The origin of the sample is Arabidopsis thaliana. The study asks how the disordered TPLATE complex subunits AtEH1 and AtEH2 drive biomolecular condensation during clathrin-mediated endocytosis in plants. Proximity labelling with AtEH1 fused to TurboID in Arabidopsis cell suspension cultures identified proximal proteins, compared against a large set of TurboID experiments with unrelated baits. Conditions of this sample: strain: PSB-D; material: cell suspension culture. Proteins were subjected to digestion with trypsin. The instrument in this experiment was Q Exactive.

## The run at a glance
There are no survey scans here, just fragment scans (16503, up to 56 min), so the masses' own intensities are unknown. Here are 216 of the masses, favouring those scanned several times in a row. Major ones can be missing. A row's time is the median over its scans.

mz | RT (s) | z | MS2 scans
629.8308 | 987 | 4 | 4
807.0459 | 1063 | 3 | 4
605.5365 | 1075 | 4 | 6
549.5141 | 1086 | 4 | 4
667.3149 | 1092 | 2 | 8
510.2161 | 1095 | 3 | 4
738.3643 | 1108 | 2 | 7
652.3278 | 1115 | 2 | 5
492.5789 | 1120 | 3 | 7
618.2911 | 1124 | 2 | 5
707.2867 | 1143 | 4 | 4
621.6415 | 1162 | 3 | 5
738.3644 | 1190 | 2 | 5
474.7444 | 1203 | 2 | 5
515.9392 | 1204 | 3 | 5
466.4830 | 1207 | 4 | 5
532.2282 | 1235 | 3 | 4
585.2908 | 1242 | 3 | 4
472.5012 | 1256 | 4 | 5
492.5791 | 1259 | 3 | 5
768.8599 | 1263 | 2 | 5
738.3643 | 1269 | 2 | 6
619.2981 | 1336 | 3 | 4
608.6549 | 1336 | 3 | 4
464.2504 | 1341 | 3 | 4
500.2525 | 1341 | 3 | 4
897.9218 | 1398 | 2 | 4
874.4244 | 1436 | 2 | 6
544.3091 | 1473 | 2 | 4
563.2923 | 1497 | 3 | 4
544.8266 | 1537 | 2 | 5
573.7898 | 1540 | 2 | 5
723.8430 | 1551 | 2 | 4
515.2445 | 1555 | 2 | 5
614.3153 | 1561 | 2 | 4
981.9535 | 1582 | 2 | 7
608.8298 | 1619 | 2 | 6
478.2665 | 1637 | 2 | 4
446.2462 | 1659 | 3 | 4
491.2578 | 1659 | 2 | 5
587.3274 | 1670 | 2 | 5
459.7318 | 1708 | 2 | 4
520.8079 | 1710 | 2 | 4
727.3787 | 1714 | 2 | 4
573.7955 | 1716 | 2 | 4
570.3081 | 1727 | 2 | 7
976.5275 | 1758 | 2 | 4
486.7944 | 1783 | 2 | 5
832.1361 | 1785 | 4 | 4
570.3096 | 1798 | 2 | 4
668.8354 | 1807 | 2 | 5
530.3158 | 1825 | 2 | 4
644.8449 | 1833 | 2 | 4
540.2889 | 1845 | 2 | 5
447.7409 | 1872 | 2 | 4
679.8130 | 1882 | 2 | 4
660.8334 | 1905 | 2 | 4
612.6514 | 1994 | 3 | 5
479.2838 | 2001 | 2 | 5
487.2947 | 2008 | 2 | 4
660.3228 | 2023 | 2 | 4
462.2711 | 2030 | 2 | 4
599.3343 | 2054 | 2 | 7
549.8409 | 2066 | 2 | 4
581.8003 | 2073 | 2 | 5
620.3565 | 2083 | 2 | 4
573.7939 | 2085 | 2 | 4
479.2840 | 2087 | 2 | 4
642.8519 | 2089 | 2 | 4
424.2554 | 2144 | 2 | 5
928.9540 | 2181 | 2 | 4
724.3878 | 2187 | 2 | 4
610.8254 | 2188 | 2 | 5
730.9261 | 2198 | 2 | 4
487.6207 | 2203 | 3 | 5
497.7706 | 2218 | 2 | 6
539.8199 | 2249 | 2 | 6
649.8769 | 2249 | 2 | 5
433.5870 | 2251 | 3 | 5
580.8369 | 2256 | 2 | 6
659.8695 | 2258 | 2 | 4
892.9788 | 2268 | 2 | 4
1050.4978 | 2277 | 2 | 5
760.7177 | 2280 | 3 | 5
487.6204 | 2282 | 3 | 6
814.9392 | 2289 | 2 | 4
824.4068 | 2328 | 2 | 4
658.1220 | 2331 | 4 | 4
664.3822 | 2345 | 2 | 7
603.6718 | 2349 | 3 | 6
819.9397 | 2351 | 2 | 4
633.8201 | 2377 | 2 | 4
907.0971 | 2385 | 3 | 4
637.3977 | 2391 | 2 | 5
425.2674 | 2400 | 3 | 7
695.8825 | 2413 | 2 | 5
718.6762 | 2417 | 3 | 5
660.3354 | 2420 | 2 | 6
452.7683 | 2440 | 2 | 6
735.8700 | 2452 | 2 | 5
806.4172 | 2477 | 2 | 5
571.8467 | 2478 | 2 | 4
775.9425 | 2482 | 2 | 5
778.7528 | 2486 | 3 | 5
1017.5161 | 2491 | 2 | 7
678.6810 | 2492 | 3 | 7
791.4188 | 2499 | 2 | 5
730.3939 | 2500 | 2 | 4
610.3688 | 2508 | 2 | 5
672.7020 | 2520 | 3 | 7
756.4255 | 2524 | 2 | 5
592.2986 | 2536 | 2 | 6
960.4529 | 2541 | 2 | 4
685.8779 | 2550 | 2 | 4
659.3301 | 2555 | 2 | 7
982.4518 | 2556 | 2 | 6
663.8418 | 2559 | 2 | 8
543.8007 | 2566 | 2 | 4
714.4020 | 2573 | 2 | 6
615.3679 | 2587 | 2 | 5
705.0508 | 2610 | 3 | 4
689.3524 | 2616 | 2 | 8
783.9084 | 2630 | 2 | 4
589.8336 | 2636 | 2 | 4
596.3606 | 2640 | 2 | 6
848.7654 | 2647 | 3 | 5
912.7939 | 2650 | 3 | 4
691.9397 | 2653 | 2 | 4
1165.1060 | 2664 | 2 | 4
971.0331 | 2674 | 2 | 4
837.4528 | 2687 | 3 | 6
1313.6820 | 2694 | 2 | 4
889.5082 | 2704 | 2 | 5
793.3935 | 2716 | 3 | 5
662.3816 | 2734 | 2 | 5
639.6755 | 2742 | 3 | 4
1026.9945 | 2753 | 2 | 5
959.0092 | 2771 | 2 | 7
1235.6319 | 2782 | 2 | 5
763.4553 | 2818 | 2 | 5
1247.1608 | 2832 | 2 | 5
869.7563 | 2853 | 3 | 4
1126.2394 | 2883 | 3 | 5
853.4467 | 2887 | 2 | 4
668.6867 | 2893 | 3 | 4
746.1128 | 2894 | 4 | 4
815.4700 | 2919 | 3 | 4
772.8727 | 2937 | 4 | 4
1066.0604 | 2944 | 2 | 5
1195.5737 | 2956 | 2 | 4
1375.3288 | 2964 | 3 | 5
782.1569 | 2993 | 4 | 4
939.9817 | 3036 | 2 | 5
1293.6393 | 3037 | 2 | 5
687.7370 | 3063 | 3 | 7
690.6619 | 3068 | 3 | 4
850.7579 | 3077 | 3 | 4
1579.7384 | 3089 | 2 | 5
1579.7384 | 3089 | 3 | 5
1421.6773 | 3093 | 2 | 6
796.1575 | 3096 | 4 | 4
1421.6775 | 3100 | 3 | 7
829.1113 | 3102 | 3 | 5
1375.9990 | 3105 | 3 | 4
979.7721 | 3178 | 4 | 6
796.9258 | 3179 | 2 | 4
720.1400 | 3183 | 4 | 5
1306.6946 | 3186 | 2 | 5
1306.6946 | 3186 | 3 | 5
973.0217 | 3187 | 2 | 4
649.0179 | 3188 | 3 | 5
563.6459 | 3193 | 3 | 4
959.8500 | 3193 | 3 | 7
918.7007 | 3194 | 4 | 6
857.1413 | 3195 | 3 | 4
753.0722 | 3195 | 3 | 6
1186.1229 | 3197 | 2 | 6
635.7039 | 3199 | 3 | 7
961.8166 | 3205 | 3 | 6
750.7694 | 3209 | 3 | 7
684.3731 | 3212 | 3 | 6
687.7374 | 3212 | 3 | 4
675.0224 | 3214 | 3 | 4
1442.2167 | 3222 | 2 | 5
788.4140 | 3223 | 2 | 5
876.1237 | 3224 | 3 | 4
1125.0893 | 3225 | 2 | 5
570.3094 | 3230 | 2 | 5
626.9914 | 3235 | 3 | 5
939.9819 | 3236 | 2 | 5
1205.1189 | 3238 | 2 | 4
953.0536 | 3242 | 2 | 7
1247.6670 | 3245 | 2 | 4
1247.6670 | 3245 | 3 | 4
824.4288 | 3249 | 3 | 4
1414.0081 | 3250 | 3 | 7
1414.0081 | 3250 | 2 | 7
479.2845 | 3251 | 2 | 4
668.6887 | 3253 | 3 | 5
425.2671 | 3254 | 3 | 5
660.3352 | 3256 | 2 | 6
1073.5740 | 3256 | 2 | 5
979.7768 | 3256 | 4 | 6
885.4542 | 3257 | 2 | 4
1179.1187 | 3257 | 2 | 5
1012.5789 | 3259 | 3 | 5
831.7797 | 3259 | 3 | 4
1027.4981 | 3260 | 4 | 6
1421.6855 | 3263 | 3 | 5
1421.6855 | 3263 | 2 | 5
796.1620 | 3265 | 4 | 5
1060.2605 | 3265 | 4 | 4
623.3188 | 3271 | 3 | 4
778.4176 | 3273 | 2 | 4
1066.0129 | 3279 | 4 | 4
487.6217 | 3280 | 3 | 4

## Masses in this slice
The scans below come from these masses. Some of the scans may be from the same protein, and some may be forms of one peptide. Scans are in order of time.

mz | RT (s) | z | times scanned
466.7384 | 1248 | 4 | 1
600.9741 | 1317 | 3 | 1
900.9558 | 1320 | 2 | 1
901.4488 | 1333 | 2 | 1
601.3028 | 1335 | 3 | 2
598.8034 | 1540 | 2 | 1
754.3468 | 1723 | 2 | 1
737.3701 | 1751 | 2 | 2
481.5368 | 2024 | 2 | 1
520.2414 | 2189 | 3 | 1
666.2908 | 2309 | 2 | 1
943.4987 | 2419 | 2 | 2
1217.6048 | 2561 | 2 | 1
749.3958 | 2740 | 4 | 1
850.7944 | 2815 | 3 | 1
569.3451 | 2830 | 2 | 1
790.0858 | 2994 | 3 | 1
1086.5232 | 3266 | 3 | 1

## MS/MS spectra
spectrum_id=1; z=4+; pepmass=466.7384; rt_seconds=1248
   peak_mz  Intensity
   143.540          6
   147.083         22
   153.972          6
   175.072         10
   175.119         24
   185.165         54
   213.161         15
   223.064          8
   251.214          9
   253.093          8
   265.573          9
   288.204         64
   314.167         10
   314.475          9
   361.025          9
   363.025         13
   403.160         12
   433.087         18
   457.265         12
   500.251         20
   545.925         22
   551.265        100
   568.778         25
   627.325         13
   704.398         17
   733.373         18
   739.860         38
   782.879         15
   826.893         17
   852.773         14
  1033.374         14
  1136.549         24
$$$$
Peaks accounted for:
175.119 y1 +R
288.204 y2 +L
627.325 y5 +SHD
314.167 y5(2+)
500.251 y8(2+) +DKE
1136.549 y9 +H
568.778 y9(2+)
782.879 y13(2+)
551.265 y14(3+) +S
213.161 b2 +IV
185.165 a2
175.072 int SS
253.093 int HD
403.160 int SSNN
Sequences that fit:
* IVSSNNIHDKESHDLR (confidence 0.90)
From: SKP1-like protein 20 (ASK20, A8MQG7)

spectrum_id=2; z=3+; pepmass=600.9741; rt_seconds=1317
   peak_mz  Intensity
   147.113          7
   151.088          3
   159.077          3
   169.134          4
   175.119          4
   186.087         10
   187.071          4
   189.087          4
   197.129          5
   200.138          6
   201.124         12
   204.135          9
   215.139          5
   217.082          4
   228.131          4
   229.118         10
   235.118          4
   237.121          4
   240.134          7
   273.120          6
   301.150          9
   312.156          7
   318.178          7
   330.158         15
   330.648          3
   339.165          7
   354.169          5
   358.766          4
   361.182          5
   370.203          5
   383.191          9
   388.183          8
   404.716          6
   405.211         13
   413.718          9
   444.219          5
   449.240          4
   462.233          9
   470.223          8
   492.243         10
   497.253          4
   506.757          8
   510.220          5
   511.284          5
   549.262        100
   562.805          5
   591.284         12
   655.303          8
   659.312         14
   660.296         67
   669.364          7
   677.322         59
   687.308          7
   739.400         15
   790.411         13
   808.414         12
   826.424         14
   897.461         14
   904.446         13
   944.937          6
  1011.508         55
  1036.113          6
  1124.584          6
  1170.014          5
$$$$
Peaks accounted for:
147.113 y1 +K
204.135 y2 +G
318.178 y3 +N
405.211 y4 +S
492.243 y5 +S
549.262 y6 +G
677.322 y7 +Q
339.165 y7(2+)
790.411 y8 +I
904.446 y9 +N
229.118 b2 +VE
739.400 b7
370.203 b7(2+)
826.424 b8 +S
413.718 b8(2+)
897.461 b9 +A
449.240 b9(2+)
1011.508 b10 +N
1124.584 b11 +I
562.805 b11(2+)
301.150 y3-NH3
388.183 y4-NH3
659.312 y7-H2O
660.296 y7-NH3
330.158 y7-H2O(2+)
330.648 y7-NH3(2+)
444.219 y9-NH3(2+)
808.414 b8-H2O
404.716 b8-H2O(2+)
497.253 b10-H2O(2+)
201.124 a2
159.077 int AS
169.134 int PV-CO
186.087 int AN
187.071 int DA
197.129 int PV
273.120 int SAN
312.156 int PVD
383.191 int PVDA
470.223 int PVDAS
Sequences that fit:
* VEKPVDASANIQGSSNGK (confidence 0.99)
From: E3 ubiquitin ligase PARAQUAT TOLERANCE 3 (PQT3, F4JP52)

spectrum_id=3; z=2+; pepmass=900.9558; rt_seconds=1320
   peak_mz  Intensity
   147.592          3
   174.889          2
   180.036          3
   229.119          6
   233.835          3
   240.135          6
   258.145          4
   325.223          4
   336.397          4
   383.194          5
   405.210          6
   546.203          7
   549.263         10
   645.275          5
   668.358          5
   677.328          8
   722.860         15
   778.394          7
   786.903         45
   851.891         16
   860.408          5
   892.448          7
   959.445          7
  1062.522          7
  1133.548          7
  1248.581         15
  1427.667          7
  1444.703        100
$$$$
The same neutral mass as scan 2, at another charge and at about the same time. Shared peaks include that scan's b2, y4, y6 and y7.
Peaks accounted for:
405.210 y4
549.263 y6 +GS
677.328 y7 +Q
1062.522 y11
1133.548 y12 +A
1248.581 y13 +D
1444.703 y15 +PV
722.860 y15(2+)
786.903 y16(2+) +K
229.119 b2 +VE
668.358 b6
1427.667 y15-NH3
778.394 y16-NH3(2+)
892.448 precursor-NH3(2+)
240.135 int EK-H2O
258.145 int EK
325.223 int KPV
383.194 int PVDA
Sequences that fit:
* VEKPVDASANIQGSSNGK (confidence 0.90)
From: E3 ubiquitin ligase PARAQUAT TOLERANCE 3 (PQT3, F4JP52)

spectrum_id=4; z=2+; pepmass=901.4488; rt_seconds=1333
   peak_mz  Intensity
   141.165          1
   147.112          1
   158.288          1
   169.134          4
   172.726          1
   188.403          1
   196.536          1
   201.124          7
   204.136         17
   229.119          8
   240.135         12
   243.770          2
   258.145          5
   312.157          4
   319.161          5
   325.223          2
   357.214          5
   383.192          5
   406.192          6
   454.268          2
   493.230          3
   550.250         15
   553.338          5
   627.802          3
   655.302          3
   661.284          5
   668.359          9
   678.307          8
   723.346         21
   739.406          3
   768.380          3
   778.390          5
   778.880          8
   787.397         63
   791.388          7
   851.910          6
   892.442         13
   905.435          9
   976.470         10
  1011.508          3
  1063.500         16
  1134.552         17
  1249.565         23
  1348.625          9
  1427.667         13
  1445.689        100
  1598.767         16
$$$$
Compared with scan 2, the neutral mass is about 0.98 Da heavier. Recurring here: scan 2's b2, b7, b10, y1 and y2. Shifted by that mass: that scan's y3 to 319.161, y4 to 406.192, y5 to 493.230, y6 to 550.250, y7 to 678.307.
Peaks accounted for:
147.112 y1 +K
204.136 y2 +G
319.161 y3 +N[+0.9840]
406.192 y4 +S
493.230 y5 +S
550.250 y6 +G
678.307 y7 +Q
791.388 y8 +I
905.435 y9 +N
976.470 y10 +A
1063.500 y11 +S
1134.552 y12 +A
1249.565 y13 +D
1348.625 y14 +V
1445.689 y15 +P
723.346 y15(2+)
787.397 y16(2+) +K
851.910 y17(2+) +E
229.119 b2 +VE
357.214 b3 +K
454.268 b4 +P
553.338 b5 +V
668.359 b6 +D
739.406 b7 +A
1011.508 b10 +SAN
1598.767 b16
661.284 y7-NH3
1427.667 y15-H2O
778.390 y16-H2O(2+)
778.880 y16-NH3(2+)
201.124 a2
892.442 precursor-H2O(2+)
240.135 int EK-H2O
258.145 int EK
312.157 int PVD
325.223 int KPV
383.192 int PVDA
Sequences that fit:
* VEKPVDASANIQGSSN[+0.9840]GK (confidence 0.99)
From: E3 ubiquitin ligase PARAQUAT TOLERANCE 3 (PQT3, F4JP52)

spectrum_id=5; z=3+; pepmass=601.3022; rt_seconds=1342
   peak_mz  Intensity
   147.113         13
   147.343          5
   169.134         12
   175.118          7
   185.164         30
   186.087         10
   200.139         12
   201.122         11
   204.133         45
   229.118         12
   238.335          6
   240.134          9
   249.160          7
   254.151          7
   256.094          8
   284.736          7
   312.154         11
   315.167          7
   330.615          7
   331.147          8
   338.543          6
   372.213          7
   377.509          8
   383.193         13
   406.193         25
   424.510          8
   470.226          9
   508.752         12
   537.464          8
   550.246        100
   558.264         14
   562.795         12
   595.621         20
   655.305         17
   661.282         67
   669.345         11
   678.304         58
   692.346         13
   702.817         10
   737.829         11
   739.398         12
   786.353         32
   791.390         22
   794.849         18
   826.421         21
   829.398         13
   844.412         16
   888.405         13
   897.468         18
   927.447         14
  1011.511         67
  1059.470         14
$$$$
Same neutral mass as scan 4, in a different charge state and at about the same time. The peaks in common include that scan's b7, b10, y1, y2, y4, y6, y7 and y8.
Peaks accounted for:
147.113 y1 +K
204.133 y2 +G
406.193 y4 +SN[+0.9840]
550.246 y6 +GS
678.304 y7 +Q
791.390 y8 +I
229.118 b2 +VE
739.398 b7
897.468 b9 +SA
1011.511 b10 +N
562.795 b11(2+) +I
661.282 y7-NH3
888.405 y9-NH3
201.122 a2
595.621 precursor-NH3(3+)
186.087 int AN
312.154 int PVD
383.193 int PVDA
470.226 int PVDAS
Sequences that fit:
* VEKPVDASANIQGSSN[+0.9840]GK (confidence 0.98)
From: E3 ubiquitin ligase PARAQUAT TOLERANCE 3 (PQT3, F4JP52)

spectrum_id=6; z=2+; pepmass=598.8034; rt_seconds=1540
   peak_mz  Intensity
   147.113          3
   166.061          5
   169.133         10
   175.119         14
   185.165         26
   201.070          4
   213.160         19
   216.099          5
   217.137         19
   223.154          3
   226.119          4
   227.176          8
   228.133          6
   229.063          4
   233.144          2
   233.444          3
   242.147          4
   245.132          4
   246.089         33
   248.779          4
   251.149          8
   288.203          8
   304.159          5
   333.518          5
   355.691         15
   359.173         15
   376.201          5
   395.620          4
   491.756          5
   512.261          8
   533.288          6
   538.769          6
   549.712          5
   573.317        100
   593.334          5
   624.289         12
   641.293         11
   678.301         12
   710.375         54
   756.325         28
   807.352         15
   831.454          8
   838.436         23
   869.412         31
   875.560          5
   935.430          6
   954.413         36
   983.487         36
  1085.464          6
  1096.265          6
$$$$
Peaks accounted for:
175.119 y1 +R
573.317 y5
710.375 y6 +H
355.691 y6(2+)
838.436 y7 +Q
533.288 y9(2+) +NL
246.089 b2 +MN
359.173 b3 +L
624.289 b5 +QH
229.063 b2-NH3
217.137 int IM-CO
228.133 int NL
245.132 int IM
Sequences that fit:
* MNLQHPIMGR (confidence 0.99)
From: E3 ubiquitin ligase PARAQUAT TOLERANCE 3 (PQT3, F4JP52)

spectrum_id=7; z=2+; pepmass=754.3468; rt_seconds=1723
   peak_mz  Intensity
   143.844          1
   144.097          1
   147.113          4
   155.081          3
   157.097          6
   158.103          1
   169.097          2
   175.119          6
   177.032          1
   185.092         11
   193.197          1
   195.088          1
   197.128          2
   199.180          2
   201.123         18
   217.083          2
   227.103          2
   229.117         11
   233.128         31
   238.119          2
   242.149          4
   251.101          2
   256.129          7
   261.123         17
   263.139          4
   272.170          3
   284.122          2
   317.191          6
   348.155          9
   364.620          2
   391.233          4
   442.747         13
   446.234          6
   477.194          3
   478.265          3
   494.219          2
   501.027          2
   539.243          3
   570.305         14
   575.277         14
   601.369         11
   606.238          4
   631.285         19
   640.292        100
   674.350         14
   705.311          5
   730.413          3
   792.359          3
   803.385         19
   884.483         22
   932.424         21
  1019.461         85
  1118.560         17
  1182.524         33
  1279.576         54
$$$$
Peaks accounted for:
175.119 y1 +R
317.191 y3 +AA
446.234 y4 +E
575.277 y5 +E
674.350 y6 +V
803.385 y7 +E
932.424 y8 +E
1019.461 y9 +S
1182.524 y10 +Y
1279.576 y11 +P
640.292 y11(2+)
229.117 b2 +VE
705.311 b6
631.285 y11-H2O(2+)
201.123 a2
217.083 int SE
227.103 int EP
233.128 int PY-CO
251.101 int YS
261.123 int PY
348.155 int PYS
477.194 int EPYS
606.238 int PYSEE
Sequences that fit:
* VEPYSEEVEEAAR (confidence 0.99)
From: tRNA (guanine(10)-N(2))-methyltransferase (At3g26410, A0A5S9XFT6)

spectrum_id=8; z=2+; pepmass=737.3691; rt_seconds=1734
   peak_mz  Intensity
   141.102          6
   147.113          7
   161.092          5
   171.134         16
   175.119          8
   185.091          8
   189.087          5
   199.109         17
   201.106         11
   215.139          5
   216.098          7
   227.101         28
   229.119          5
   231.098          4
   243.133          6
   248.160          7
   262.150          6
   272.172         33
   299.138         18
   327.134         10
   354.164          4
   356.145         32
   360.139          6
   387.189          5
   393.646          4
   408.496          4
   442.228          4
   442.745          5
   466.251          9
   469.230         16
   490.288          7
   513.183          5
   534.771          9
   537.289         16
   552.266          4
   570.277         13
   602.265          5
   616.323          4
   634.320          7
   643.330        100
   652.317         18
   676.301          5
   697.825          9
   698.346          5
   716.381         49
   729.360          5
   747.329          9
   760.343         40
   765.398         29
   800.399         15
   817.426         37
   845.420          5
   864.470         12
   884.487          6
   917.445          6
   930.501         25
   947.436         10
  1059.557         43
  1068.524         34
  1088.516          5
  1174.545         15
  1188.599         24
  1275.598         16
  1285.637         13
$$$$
Peaks accounted for:
147.113 y1 +K
248.160 y2 +T
490.288 y4 +EI
716.381 y6 +PE
817.426 y7 +T
1059.557 y9 +EL
1188.599 y10 +E
1285.637 y11 +P
643.330 y11(2+)
189.087 b2 +TS
800.399 y7-NH3
634.320 y11-H2O(2+)
161.092 a2
356.145 int PEE
469.230 int PEEL
570.277 int PEELT
Sequences that fit:
* TSPEELTPEEITK (confidence 0.99)
From: a variant or close relative of Formate--tetrahydrofolate ligase (THFS, Q9SPK5)

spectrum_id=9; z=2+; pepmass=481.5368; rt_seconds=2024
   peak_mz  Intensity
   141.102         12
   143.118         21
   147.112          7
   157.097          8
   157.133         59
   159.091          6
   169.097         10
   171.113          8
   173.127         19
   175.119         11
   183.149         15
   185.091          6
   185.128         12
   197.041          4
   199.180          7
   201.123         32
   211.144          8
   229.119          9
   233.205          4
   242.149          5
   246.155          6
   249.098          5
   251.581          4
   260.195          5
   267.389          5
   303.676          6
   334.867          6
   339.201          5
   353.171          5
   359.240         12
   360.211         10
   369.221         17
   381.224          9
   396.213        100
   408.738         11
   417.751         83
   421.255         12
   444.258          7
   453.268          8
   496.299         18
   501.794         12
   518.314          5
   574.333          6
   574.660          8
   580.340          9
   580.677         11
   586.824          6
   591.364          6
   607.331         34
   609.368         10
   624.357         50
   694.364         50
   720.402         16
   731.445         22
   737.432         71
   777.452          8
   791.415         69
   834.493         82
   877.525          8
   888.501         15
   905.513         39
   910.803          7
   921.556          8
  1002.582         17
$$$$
Peaks accounted for: none
Sequences that fit: no reliable match

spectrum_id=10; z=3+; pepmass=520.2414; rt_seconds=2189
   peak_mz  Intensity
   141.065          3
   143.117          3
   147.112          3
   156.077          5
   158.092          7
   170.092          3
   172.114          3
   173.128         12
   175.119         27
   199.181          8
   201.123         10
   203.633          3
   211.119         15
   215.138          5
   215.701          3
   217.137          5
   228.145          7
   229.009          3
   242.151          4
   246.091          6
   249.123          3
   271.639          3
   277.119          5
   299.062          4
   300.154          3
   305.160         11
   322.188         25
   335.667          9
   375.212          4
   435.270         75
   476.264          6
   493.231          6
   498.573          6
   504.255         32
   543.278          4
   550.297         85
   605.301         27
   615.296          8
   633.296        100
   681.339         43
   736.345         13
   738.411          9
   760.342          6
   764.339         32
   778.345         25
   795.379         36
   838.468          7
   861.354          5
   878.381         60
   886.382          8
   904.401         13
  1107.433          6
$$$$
Peaks accounted for:
175.119 y1 +R
322.188 y2 +F
435.270 y3 +L
550.297 y4 +D
681.339 y5 +M
795.379 y6 +N
228.145 b2 +AR
375.212 b3 +F
504.255 b4 +E
633.296 b5 +E
764.339 b6 +M
878.381 b7 +N
158.092 y1-NH3
305.160 y2-NH3
211.119 b2-NH3
861.354 b7-NH3
476.264 a4
605.301 a5
736.345 a6
246.091 int MN
249.123 int FE-CO
277.119 int FE
Sequences that fit:
* ARFEEMNMDLFR (confidence 0.99)
From: Heat shock 70 kDa protein 2 (HSP70-2, P22954) (or a close relative)

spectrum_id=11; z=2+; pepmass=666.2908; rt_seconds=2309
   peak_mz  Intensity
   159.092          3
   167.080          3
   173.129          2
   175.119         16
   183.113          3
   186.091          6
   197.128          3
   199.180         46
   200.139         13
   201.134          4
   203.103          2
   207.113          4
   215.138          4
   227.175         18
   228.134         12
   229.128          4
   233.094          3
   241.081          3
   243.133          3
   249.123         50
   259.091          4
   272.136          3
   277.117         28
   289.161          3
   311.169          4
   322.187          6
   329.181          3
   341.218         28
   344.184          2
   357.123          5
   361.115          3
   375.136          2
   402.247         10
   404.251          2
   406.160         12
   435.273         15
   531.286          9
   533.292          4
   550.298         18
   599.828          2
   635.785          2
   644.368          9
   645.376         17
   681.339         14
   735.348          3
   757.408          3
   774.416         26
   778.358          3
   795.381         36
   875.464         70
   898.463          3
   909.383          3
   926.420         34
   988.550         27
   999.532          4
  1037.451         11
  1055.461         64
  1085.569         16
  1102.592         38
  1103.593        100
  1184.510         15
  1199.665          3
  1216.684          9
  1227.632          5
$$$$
Relative to scan 10, this peptide measures about 227.14 Da lighter. Recurring here: that scan's y1, y2, y3, y4, y5 and y6. Shifted by that mass: scan 10's b4 to 277.117 (b2 here), b5 to 406.160 (b3 here).
Peaks accounted for:
175.119 y1 +R
322.187 y2 +F
435.273 y3 +L
550.298 y4 +D
681.339 y5 +M
795.381 y6 +N
926.420 y7 +M
1055.461 y8 +E
1184.510 y9 +E
277.117 b2 +FE
406.160 b3 +E
778.358 y6-NH3
1037.451 y8-H2O
249.123 a2
357.123 int EMN-H2O
361.115 int NMD
375.136 int EMN
Sequences that fit:
* FEEMNMDLFR (confidence 0.99)
From: Heat shock 70 kDa protein 2 (HSP70-2, P22954) (or a close relative)

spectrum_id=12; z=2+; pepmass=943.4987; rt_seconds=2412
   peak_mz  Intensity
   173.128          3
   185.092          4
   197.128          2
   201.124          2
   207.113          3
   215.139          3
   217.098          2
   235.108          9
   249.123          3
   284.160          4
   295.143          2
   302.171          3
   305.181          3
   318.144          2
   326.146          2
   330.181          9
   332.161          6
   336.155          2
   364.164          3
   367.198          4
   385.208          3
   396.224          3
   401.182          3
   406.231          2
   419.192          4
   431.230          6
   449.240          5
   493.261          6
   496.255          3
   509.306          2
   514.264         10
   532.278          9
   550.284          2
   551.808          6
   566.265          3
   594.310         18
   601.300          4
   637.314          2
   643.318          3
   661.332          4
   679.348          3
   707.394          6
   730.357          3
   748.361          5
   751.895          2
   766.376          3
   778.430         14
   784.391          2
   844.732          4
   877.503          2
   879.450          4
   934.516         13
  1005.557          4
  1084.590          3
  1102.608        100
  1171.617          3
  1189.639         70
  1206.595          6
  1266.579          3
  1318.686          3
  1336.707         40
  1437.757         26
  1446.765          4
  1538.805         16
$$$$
Peaks accounted for:
305.181 y3 +GTK
406.231 y4 +T
493.261 y5 +S
594.310 y6 +T
707.394 y7 +I
778.430 y8 +A
877.503 y9 +V
934.516 y10 +G
1005.557 y11 +A
1102.608 y12 +P
551.808 y12(2+)
1189.639 y13 +S
1336.707 y14 +F
1437.757 y15 +T
1538.805 y16 +T
235.108 b2 +FS
449.240 b4 +IT
550.284 b5 +T
784.391 b7 +FS
1084.590 y12-H2O
1171.617 y13-H2O
1318.686 y14-H2O
217.098 b2-H2O
330.181 b3-H2O
431.230 b4-H2O
532.278 b5-H2O
679.348 b6-H2O
766.376 b7-H2O
207.113 a2
173.128 int SI-CO
185.092 int SP
197.128 int IT-H2O
201.124 int SI
215.139 int IT
249.123 int TF
284.160 int SIT-H2O
302.171 int SIT
318.144 int TFS-H2O
332.161 int FSP
336.155 int TFS
396.224 int PAGVA
509.306 int PAGVAI
Sequences that fit:
* FSITTFSPAGVAITSTGTK (confidence 0.99)
From: Mitochondrial outer membrane protein porin 1 (VDAC1, Q9SRH5)

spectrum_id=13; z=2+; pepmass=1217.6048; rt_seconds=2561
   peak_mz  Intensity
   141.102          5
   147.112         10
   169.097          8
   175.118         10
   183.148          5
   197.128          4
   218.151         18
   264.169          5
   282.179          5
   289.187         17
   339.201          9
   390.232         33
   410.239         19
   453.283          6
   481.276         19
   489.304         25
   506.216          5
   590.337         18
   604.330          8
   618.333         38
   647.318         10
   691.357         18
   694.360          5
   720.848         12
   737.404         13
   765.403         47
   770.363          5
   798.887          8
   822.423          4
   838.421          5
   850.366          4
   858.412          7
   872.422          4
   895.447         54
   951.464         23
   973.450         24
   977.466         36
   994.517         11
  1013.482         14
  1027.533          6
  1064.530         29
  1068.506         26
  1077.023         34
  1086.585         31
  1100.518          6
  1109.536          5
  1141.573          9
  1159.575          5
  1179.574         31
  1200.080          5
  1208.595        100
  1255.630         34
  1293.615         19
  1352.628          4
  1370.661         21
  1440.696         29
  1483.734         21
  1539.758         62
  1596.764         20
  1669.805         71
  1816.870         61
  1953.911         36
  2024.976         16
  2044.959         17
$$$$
Peaks accounted for:
147.112 y1 +K
218.151 y2 +A
289.187 y3 +A
390.232 y4 +T
489.304 y5 +V
604.330 y6 +D
691.357 y7 +S
838.421 y8 +F
895.447 y9 +G
994.517 y10 +V
1141.573 y11 +F
1255.630 y12 +N
1370.661 y13 +D
1483.734 y14 +L
1669.805 y16 +GE
1816.870 y17 +F
1953.911 y18 +H
977.466 y18(2+)
2024.976 y19 +A
1077.023 y20(2+) +Q
169.097 b2 +AP
282.179 b3 +I
410.239 b4 +Q
481.276 b5 +A
618.333 b6 +H
765.403 b7 +F
822.423 b8 +G
951.464 b9 +E
1179.574 b11 +LD
1293.615 b12 +N
647.318 b12(2+)
1440.696 b13 +F
720.848 b13(2+)
1539.758 b14 +V
1596.764 b15 +G
798.887 b15(2+)
872.422 b16(2+) +F
973.450 b18(2+) +SD
2044.959 b19 +V
1352.628 y13-H2O
1068.506 y20-NH3(2+)
264.169 b3-H2O
1100.518 b21-NH3(2+)
141.102 a2
453.283 a5
590.337 a6
737.404 a7
1208.595 precursor-H2O(2+)
339.201 int PIQ
694.360 int PIQAHF
Sequences that fit:
* APIQAHFGELDNFVGFSDVTAAK (confidence 0.99)
From: Alpha/beta-Hydrolases superfamily protein (At2g32520, A0A1P8AZN3)

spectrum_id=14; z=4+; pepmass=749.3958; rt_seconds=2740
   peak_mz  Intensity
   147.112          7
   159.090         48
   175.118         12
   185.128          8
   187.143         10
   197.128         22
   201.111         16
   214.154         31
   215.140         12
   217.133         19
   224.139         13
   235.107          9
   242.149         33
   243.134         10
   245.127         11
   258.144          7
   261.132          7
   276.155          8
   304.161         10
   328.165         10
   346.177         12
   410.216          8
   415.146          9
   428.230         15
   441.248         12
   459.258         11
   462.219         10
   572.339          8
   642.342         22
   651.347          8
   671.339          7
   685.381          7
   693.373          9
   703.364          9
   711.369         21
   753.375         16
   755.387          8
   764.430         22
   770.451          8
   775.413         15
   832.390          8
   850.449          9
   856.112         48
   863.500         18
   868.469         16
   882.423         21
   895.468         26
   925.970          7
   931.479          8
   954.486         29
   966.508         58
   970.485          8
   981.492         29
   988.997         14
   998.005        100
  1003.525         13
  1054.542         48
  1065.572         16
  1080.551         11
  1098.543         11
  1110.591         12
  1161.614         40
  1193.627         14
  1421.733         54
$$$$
Peaks accounted for:
147.112 y1 +K
276.155 y2 +E
462.219 y4 +GE
753.375 y6 +YK
882.423 y7 +E
981.492 y8 +V
1080.551 y9 +V
1193.627 y10 +I
1421.733 y12 +PM
711.369 y12(2+)
775.413 y13(2+) +K
925.970 y16(2+) +TAE
954.486 y17(2+) +G
998.005 y18(2+) +S
1054.542 y19(2+) +I
703.364 y19(3+)
1161.614 y21(2+) +TI
856.112 y23(3+) +PF
642.342 y23(4+)
242.149 b2 +QL
428.230 b3 +W
258.144 y2-H2O
988.997 y18-H2O(2+)
224.139 b2-H2O
410.216 b3-H2O
755.387 b6-H2O
868.469 b7-H2O
214.154 a2
187.143 int TI-CO
197.128 int TI-H2O
215.140 int TI
217.133 int PF-CO
245.127 int PF
328.165 int PFT-H2O
346.177 int PFT
441.248 int PMIV
459.258 int PFTI
572.339 int PFTII
159.090 imm(W)
Sequences that fit:
* QLWPFTIISGTAEKPMIVVEYKGEEK as its M+1 isotope (confidence 0.99)
From: Heat shock 70 kDa protein 2 (HSP70-2, P22954)

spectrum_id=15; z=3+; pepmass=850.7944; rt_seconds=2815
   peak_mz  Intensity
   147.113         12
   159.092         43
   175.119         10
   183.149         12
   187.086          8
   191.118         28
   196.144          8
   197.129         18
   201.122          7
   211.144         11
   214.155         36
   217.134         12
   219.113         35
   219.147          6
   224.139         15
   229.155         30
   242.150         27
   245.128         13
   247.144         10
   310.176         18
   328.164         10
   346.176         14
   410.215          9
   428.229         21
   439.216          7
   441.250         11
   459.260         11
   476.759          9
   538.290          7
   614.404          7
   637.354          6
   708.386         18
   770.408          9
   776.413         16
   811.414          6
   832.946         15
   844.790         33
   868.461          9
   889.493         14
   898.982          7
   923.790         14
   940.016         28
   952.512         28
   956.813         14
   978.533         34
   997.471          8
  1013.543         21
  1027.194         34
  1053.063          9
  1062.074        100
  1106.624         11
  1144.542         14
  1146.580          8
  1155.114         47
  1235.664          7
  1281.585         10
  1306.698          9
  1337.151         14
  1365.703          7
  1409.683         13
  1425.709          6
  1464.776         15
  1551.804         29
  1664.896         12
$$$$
Peaks accounted for:
147.113 y1 +K
310.176 y2 +Y
439.216 y3 +E
538.290 y4 +V
637.354 y5 +V
441.250 y7(2+) +MI
978.533 y8 +P
1106.624 y9 +K
1235.664 y10 +E
1306.698 y11 +A
1464.776 y13 +GT
1551.804 y14 +S
776.413 y14(2+)
1664.896 y15 +I
832.946 y15(2+)
889.493 y16(2+) +I
940.016 y17(2+) +T
1013.543 y18(2+) +F
1062.074 y19(2+) +P
708.386 y19(3+)
1155.114 y20(2+) +W
770.408 y20(3+)
242.150 b2 +QL
428.229 b3 +W
1053.063 y19-H2O(2+)
224.139 b2-H2O
410.215 b3-H2O
868.461 b7-H2O
214.155 a2
844.790 precursor-H2O(3+)
201.122 int IS
217.134 int PF-CO
245.128 int PF
328.164 int PFT-H2O
346.176 int PFT
459.260 int PFTI
159.092 imm(W)
Sequences that fit:
* QLWPFTIISGTAEKPMIVVEYK (confidence 0.99)
From: Heat shock 70 kDa protein 2 (HSP70-2, P22954)

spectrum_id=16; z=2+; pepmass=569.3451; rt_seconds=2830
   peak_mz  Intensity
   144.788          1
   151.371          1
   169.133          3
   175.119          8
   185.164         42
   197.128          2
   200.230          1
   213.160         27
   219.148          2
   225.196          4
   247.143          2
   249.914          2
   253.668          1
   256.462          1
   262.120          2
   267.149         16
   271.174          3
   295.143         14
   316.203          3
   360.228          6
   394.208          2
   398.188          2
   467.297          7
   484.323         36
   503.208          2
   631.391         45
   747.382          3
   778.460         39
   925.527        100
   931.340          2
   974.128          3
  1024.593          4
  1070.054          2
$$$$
Peaks accounted for:
175.119 y1 +R
484.323 y4 +PVL
631.391 y5 +F
316.203 y5(2+)
778.460 y6 +F
925.527 y7 +F
1024.593 y8 +V
213.160 b2 +LV
360.228 b3 +F
271.174 y2-NH3
467.297 y4-NH3
185.164 a2
169.133 int PV-CO
197.128 int PV
219.148 int VF-CO
247.143 int VF
267.149 int FF-CO
295.143 int FF
Sequences that fit:
* LVFFFPVLR (confidence 0.99)
From: tRNA (guanine(10)-N(2))-methyltransferase (At3g26410, A0A5S9XFT6)

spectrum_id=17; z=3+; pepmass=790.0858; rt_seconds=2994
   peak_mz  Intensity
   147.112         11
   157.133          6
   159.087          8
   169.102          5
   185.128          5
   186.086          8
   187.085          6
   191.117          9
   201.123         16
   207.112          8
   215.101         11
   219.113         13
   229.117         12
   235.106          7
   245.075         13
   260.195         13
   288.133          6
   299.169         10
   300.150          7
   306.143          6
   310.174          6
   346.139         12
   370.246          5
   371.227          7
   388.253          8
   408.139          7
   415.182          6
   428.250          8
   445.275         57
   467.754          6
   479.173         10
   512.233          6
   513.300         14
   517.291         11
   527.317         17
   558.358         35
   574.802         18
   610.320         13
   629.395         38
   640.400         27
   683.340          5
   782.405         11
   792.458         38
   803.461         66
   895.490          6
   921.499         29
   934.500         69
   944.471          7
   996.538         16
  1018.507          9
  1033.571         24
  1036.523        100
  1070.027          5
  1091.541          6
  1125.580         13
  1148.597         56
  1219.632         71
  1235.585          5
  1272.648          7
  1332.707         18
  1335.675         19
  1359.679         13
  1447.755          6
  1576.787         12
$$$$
Peaks accounted for:
147.112 y1 +K
260.195 y2 +L
388.253 y3 +Q
445.275 y4 +G
558.358 y5 +I
629.395 y6 +A
792.458 y7 +Y
921.499 y8 +E
1036.523 y9 +D
1335.675 y12 +DAI
428.250 b4
527.317 b5 +V
640.400 b6 +L
803.461 b7 +Y
934.500 b8 +M
467.754 b8(2+)
1033.571 b9 +V
517.291 b9(2+)
1148.597 b10 +D
574.802 b10(2+)
1219.632 b11 +A
610.320 b11(2+)
1332.707 b12 +I
1447.755 b13 +D
1576.787 b14 +E
370.246 y3-H2O
371.227 y3-NH3
1018.507 y9-H2O
157.133 int AI-CO
185.128 int AI
186.086 int GQ
201.123 int EV-CO
207.112 int YA-CO
215.101 int VD
229.117 int EV
235.106 int YA
245.075 int DE
299.169 int IGQ
346.139 int MVD
408.139 int DEY
415.182 int DAID
479.173 int DEYA
Sequences that fit:
* KGIEVLYMVDAIDEYAIGQLK (confidence 0.99)
From: Heat shock protein 90-2 (HSP90-2, P55737) (or a close relative)
Likely also present: FASFETIVEMIYK/2 at m/z 789.40, with b2 219.113, b3 306.143, y2 310.174, y5 683.340, y6 782.405, y7 895.490, y8 996.538, y9 1125.580, y10 1272.648, y11 1359.679

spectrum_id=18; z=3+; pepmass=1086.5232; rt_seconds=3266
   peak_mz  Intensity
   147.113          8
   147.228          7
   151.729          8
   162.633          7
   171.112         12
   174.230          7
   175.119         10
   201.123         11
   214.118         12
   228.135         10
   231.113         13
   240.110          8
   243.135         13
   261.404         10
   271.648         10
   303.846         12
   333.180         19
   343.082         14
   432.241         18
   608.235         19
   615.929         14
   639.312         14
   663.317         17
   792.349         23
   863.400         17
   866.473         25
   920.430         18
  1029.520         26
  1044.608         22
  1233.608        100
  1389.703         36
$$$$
Peaks accounted for:
147.113 y1 +K
333.180 y3 +AD
432.241 y4 +V
866.473 y8
1029.520 y9 +Y
1233.608 y11 +GF
1389.703 y13 +GV
608.235 b5
792.349 b7 +LA
863.400 b8 +A
920.430 b9 +G
171.112 int IG
214.118 int GVG
Sequences that fit:
* EFMEALAAGADVSMIGQFGVGFYSAYLVADK (confidence 0.90)
From: Heat shock protein 90-2 (HSP90-2, P55737) (or a close relative)

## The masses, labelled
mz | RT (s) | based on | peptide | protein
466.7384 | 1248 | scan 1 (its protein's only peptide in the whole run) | IVSSNNIHDKESHDLR | ASK20 (rests on one peptide)
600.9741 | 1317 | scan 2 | VEKPVDASANIQGSSNGK | PQT3
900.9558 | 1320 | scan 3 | VEKPVDASANIQGSSNGK | PQT3
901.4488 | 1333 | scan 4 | VEKPVDASANIQGSSN[+0.9840]GK | PQT3
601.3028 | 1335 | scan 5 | VEKPVDASANIQGSSN[+0.9840]GK | PQT3
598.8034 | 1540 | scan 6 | MNLQHPIMGR | PQT3
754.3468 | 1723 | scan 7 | VEPYSEEVEEAAR | tRNA (guanine(10)-N(2))-methyltransferase (A0A5S9XFT6)
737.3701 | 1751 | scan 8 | TSPEELTPEEITK | a variant or close relative of THFS
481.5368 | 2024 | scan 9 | not assigned | -
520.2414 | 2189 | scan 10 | ARFEEMNMDLFR | HSP70-2 (or a close relative)
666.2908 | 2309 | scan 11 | FEEMNMDLFR | HSP70-2 (or a close relative)
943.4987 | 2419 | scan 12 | FSITTFSPAGVAITSTGTK | VDAC1
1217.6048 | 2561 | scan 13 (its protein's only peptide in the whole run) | APIQAHFGELDNFVGFSDVTAAK | Alpha/beta-Hydrolases superfamily protein (A0A1P8AZN3) (rests on one peptide)
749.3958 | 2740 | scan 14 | QLWPFTIISGTAEKPMIVVEYKGEEK as its M+1 isotope | HSP70-2
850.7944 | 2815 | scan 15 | QLWPFTIISGTAEKPMIVVEYK | HSP70-2
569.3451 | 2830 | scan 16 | LVFFFPVLR | tRNA (guanine(10)-N(2))-methyltransferase (A0A5S9XFT6)
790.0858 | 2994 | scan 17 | KGIEVLYMVDAIDEYAIGQLK | HSP90-2 (or a close relative)
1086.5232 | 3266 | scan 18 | EFMEALAAGADVSMIGQFGVGFYSAYLVADK | HSP90-2 (or a close relative)

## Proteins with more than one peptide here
- Scans 2, 3, 4, 5 and 6: 2 peptides of E3 ubiquitin ligase PARAQUAT TOLERANCE 3 (PQT3, F4JP52). These scans cover residues 426-443 and 581-590 of its 826 residues.
- Scans 7 and 16: 2 peptides of tRNA (guanine(10)-N(2))-methyltransferase (At3g26410, A0A5S9XFT6). These scans cover residues 367-375 and 414-426 of its 477 residues.
- Scans 10, 11, 14 and 15: 4 peptides of Heat shock 70 kDa protein 2 (HSP70-2, P22954). These scans cover residues 91-116 and 306-317 of its 653 residues. 2 of the peptides could also come from a close relative.
- Scans 17 and 18: 2 peptides of Heat shock protein 90-2 (HSP90-2, P55737). These scans cover residues 104-134 and 485-505 of its 699 residues. Each could also come from a close relative.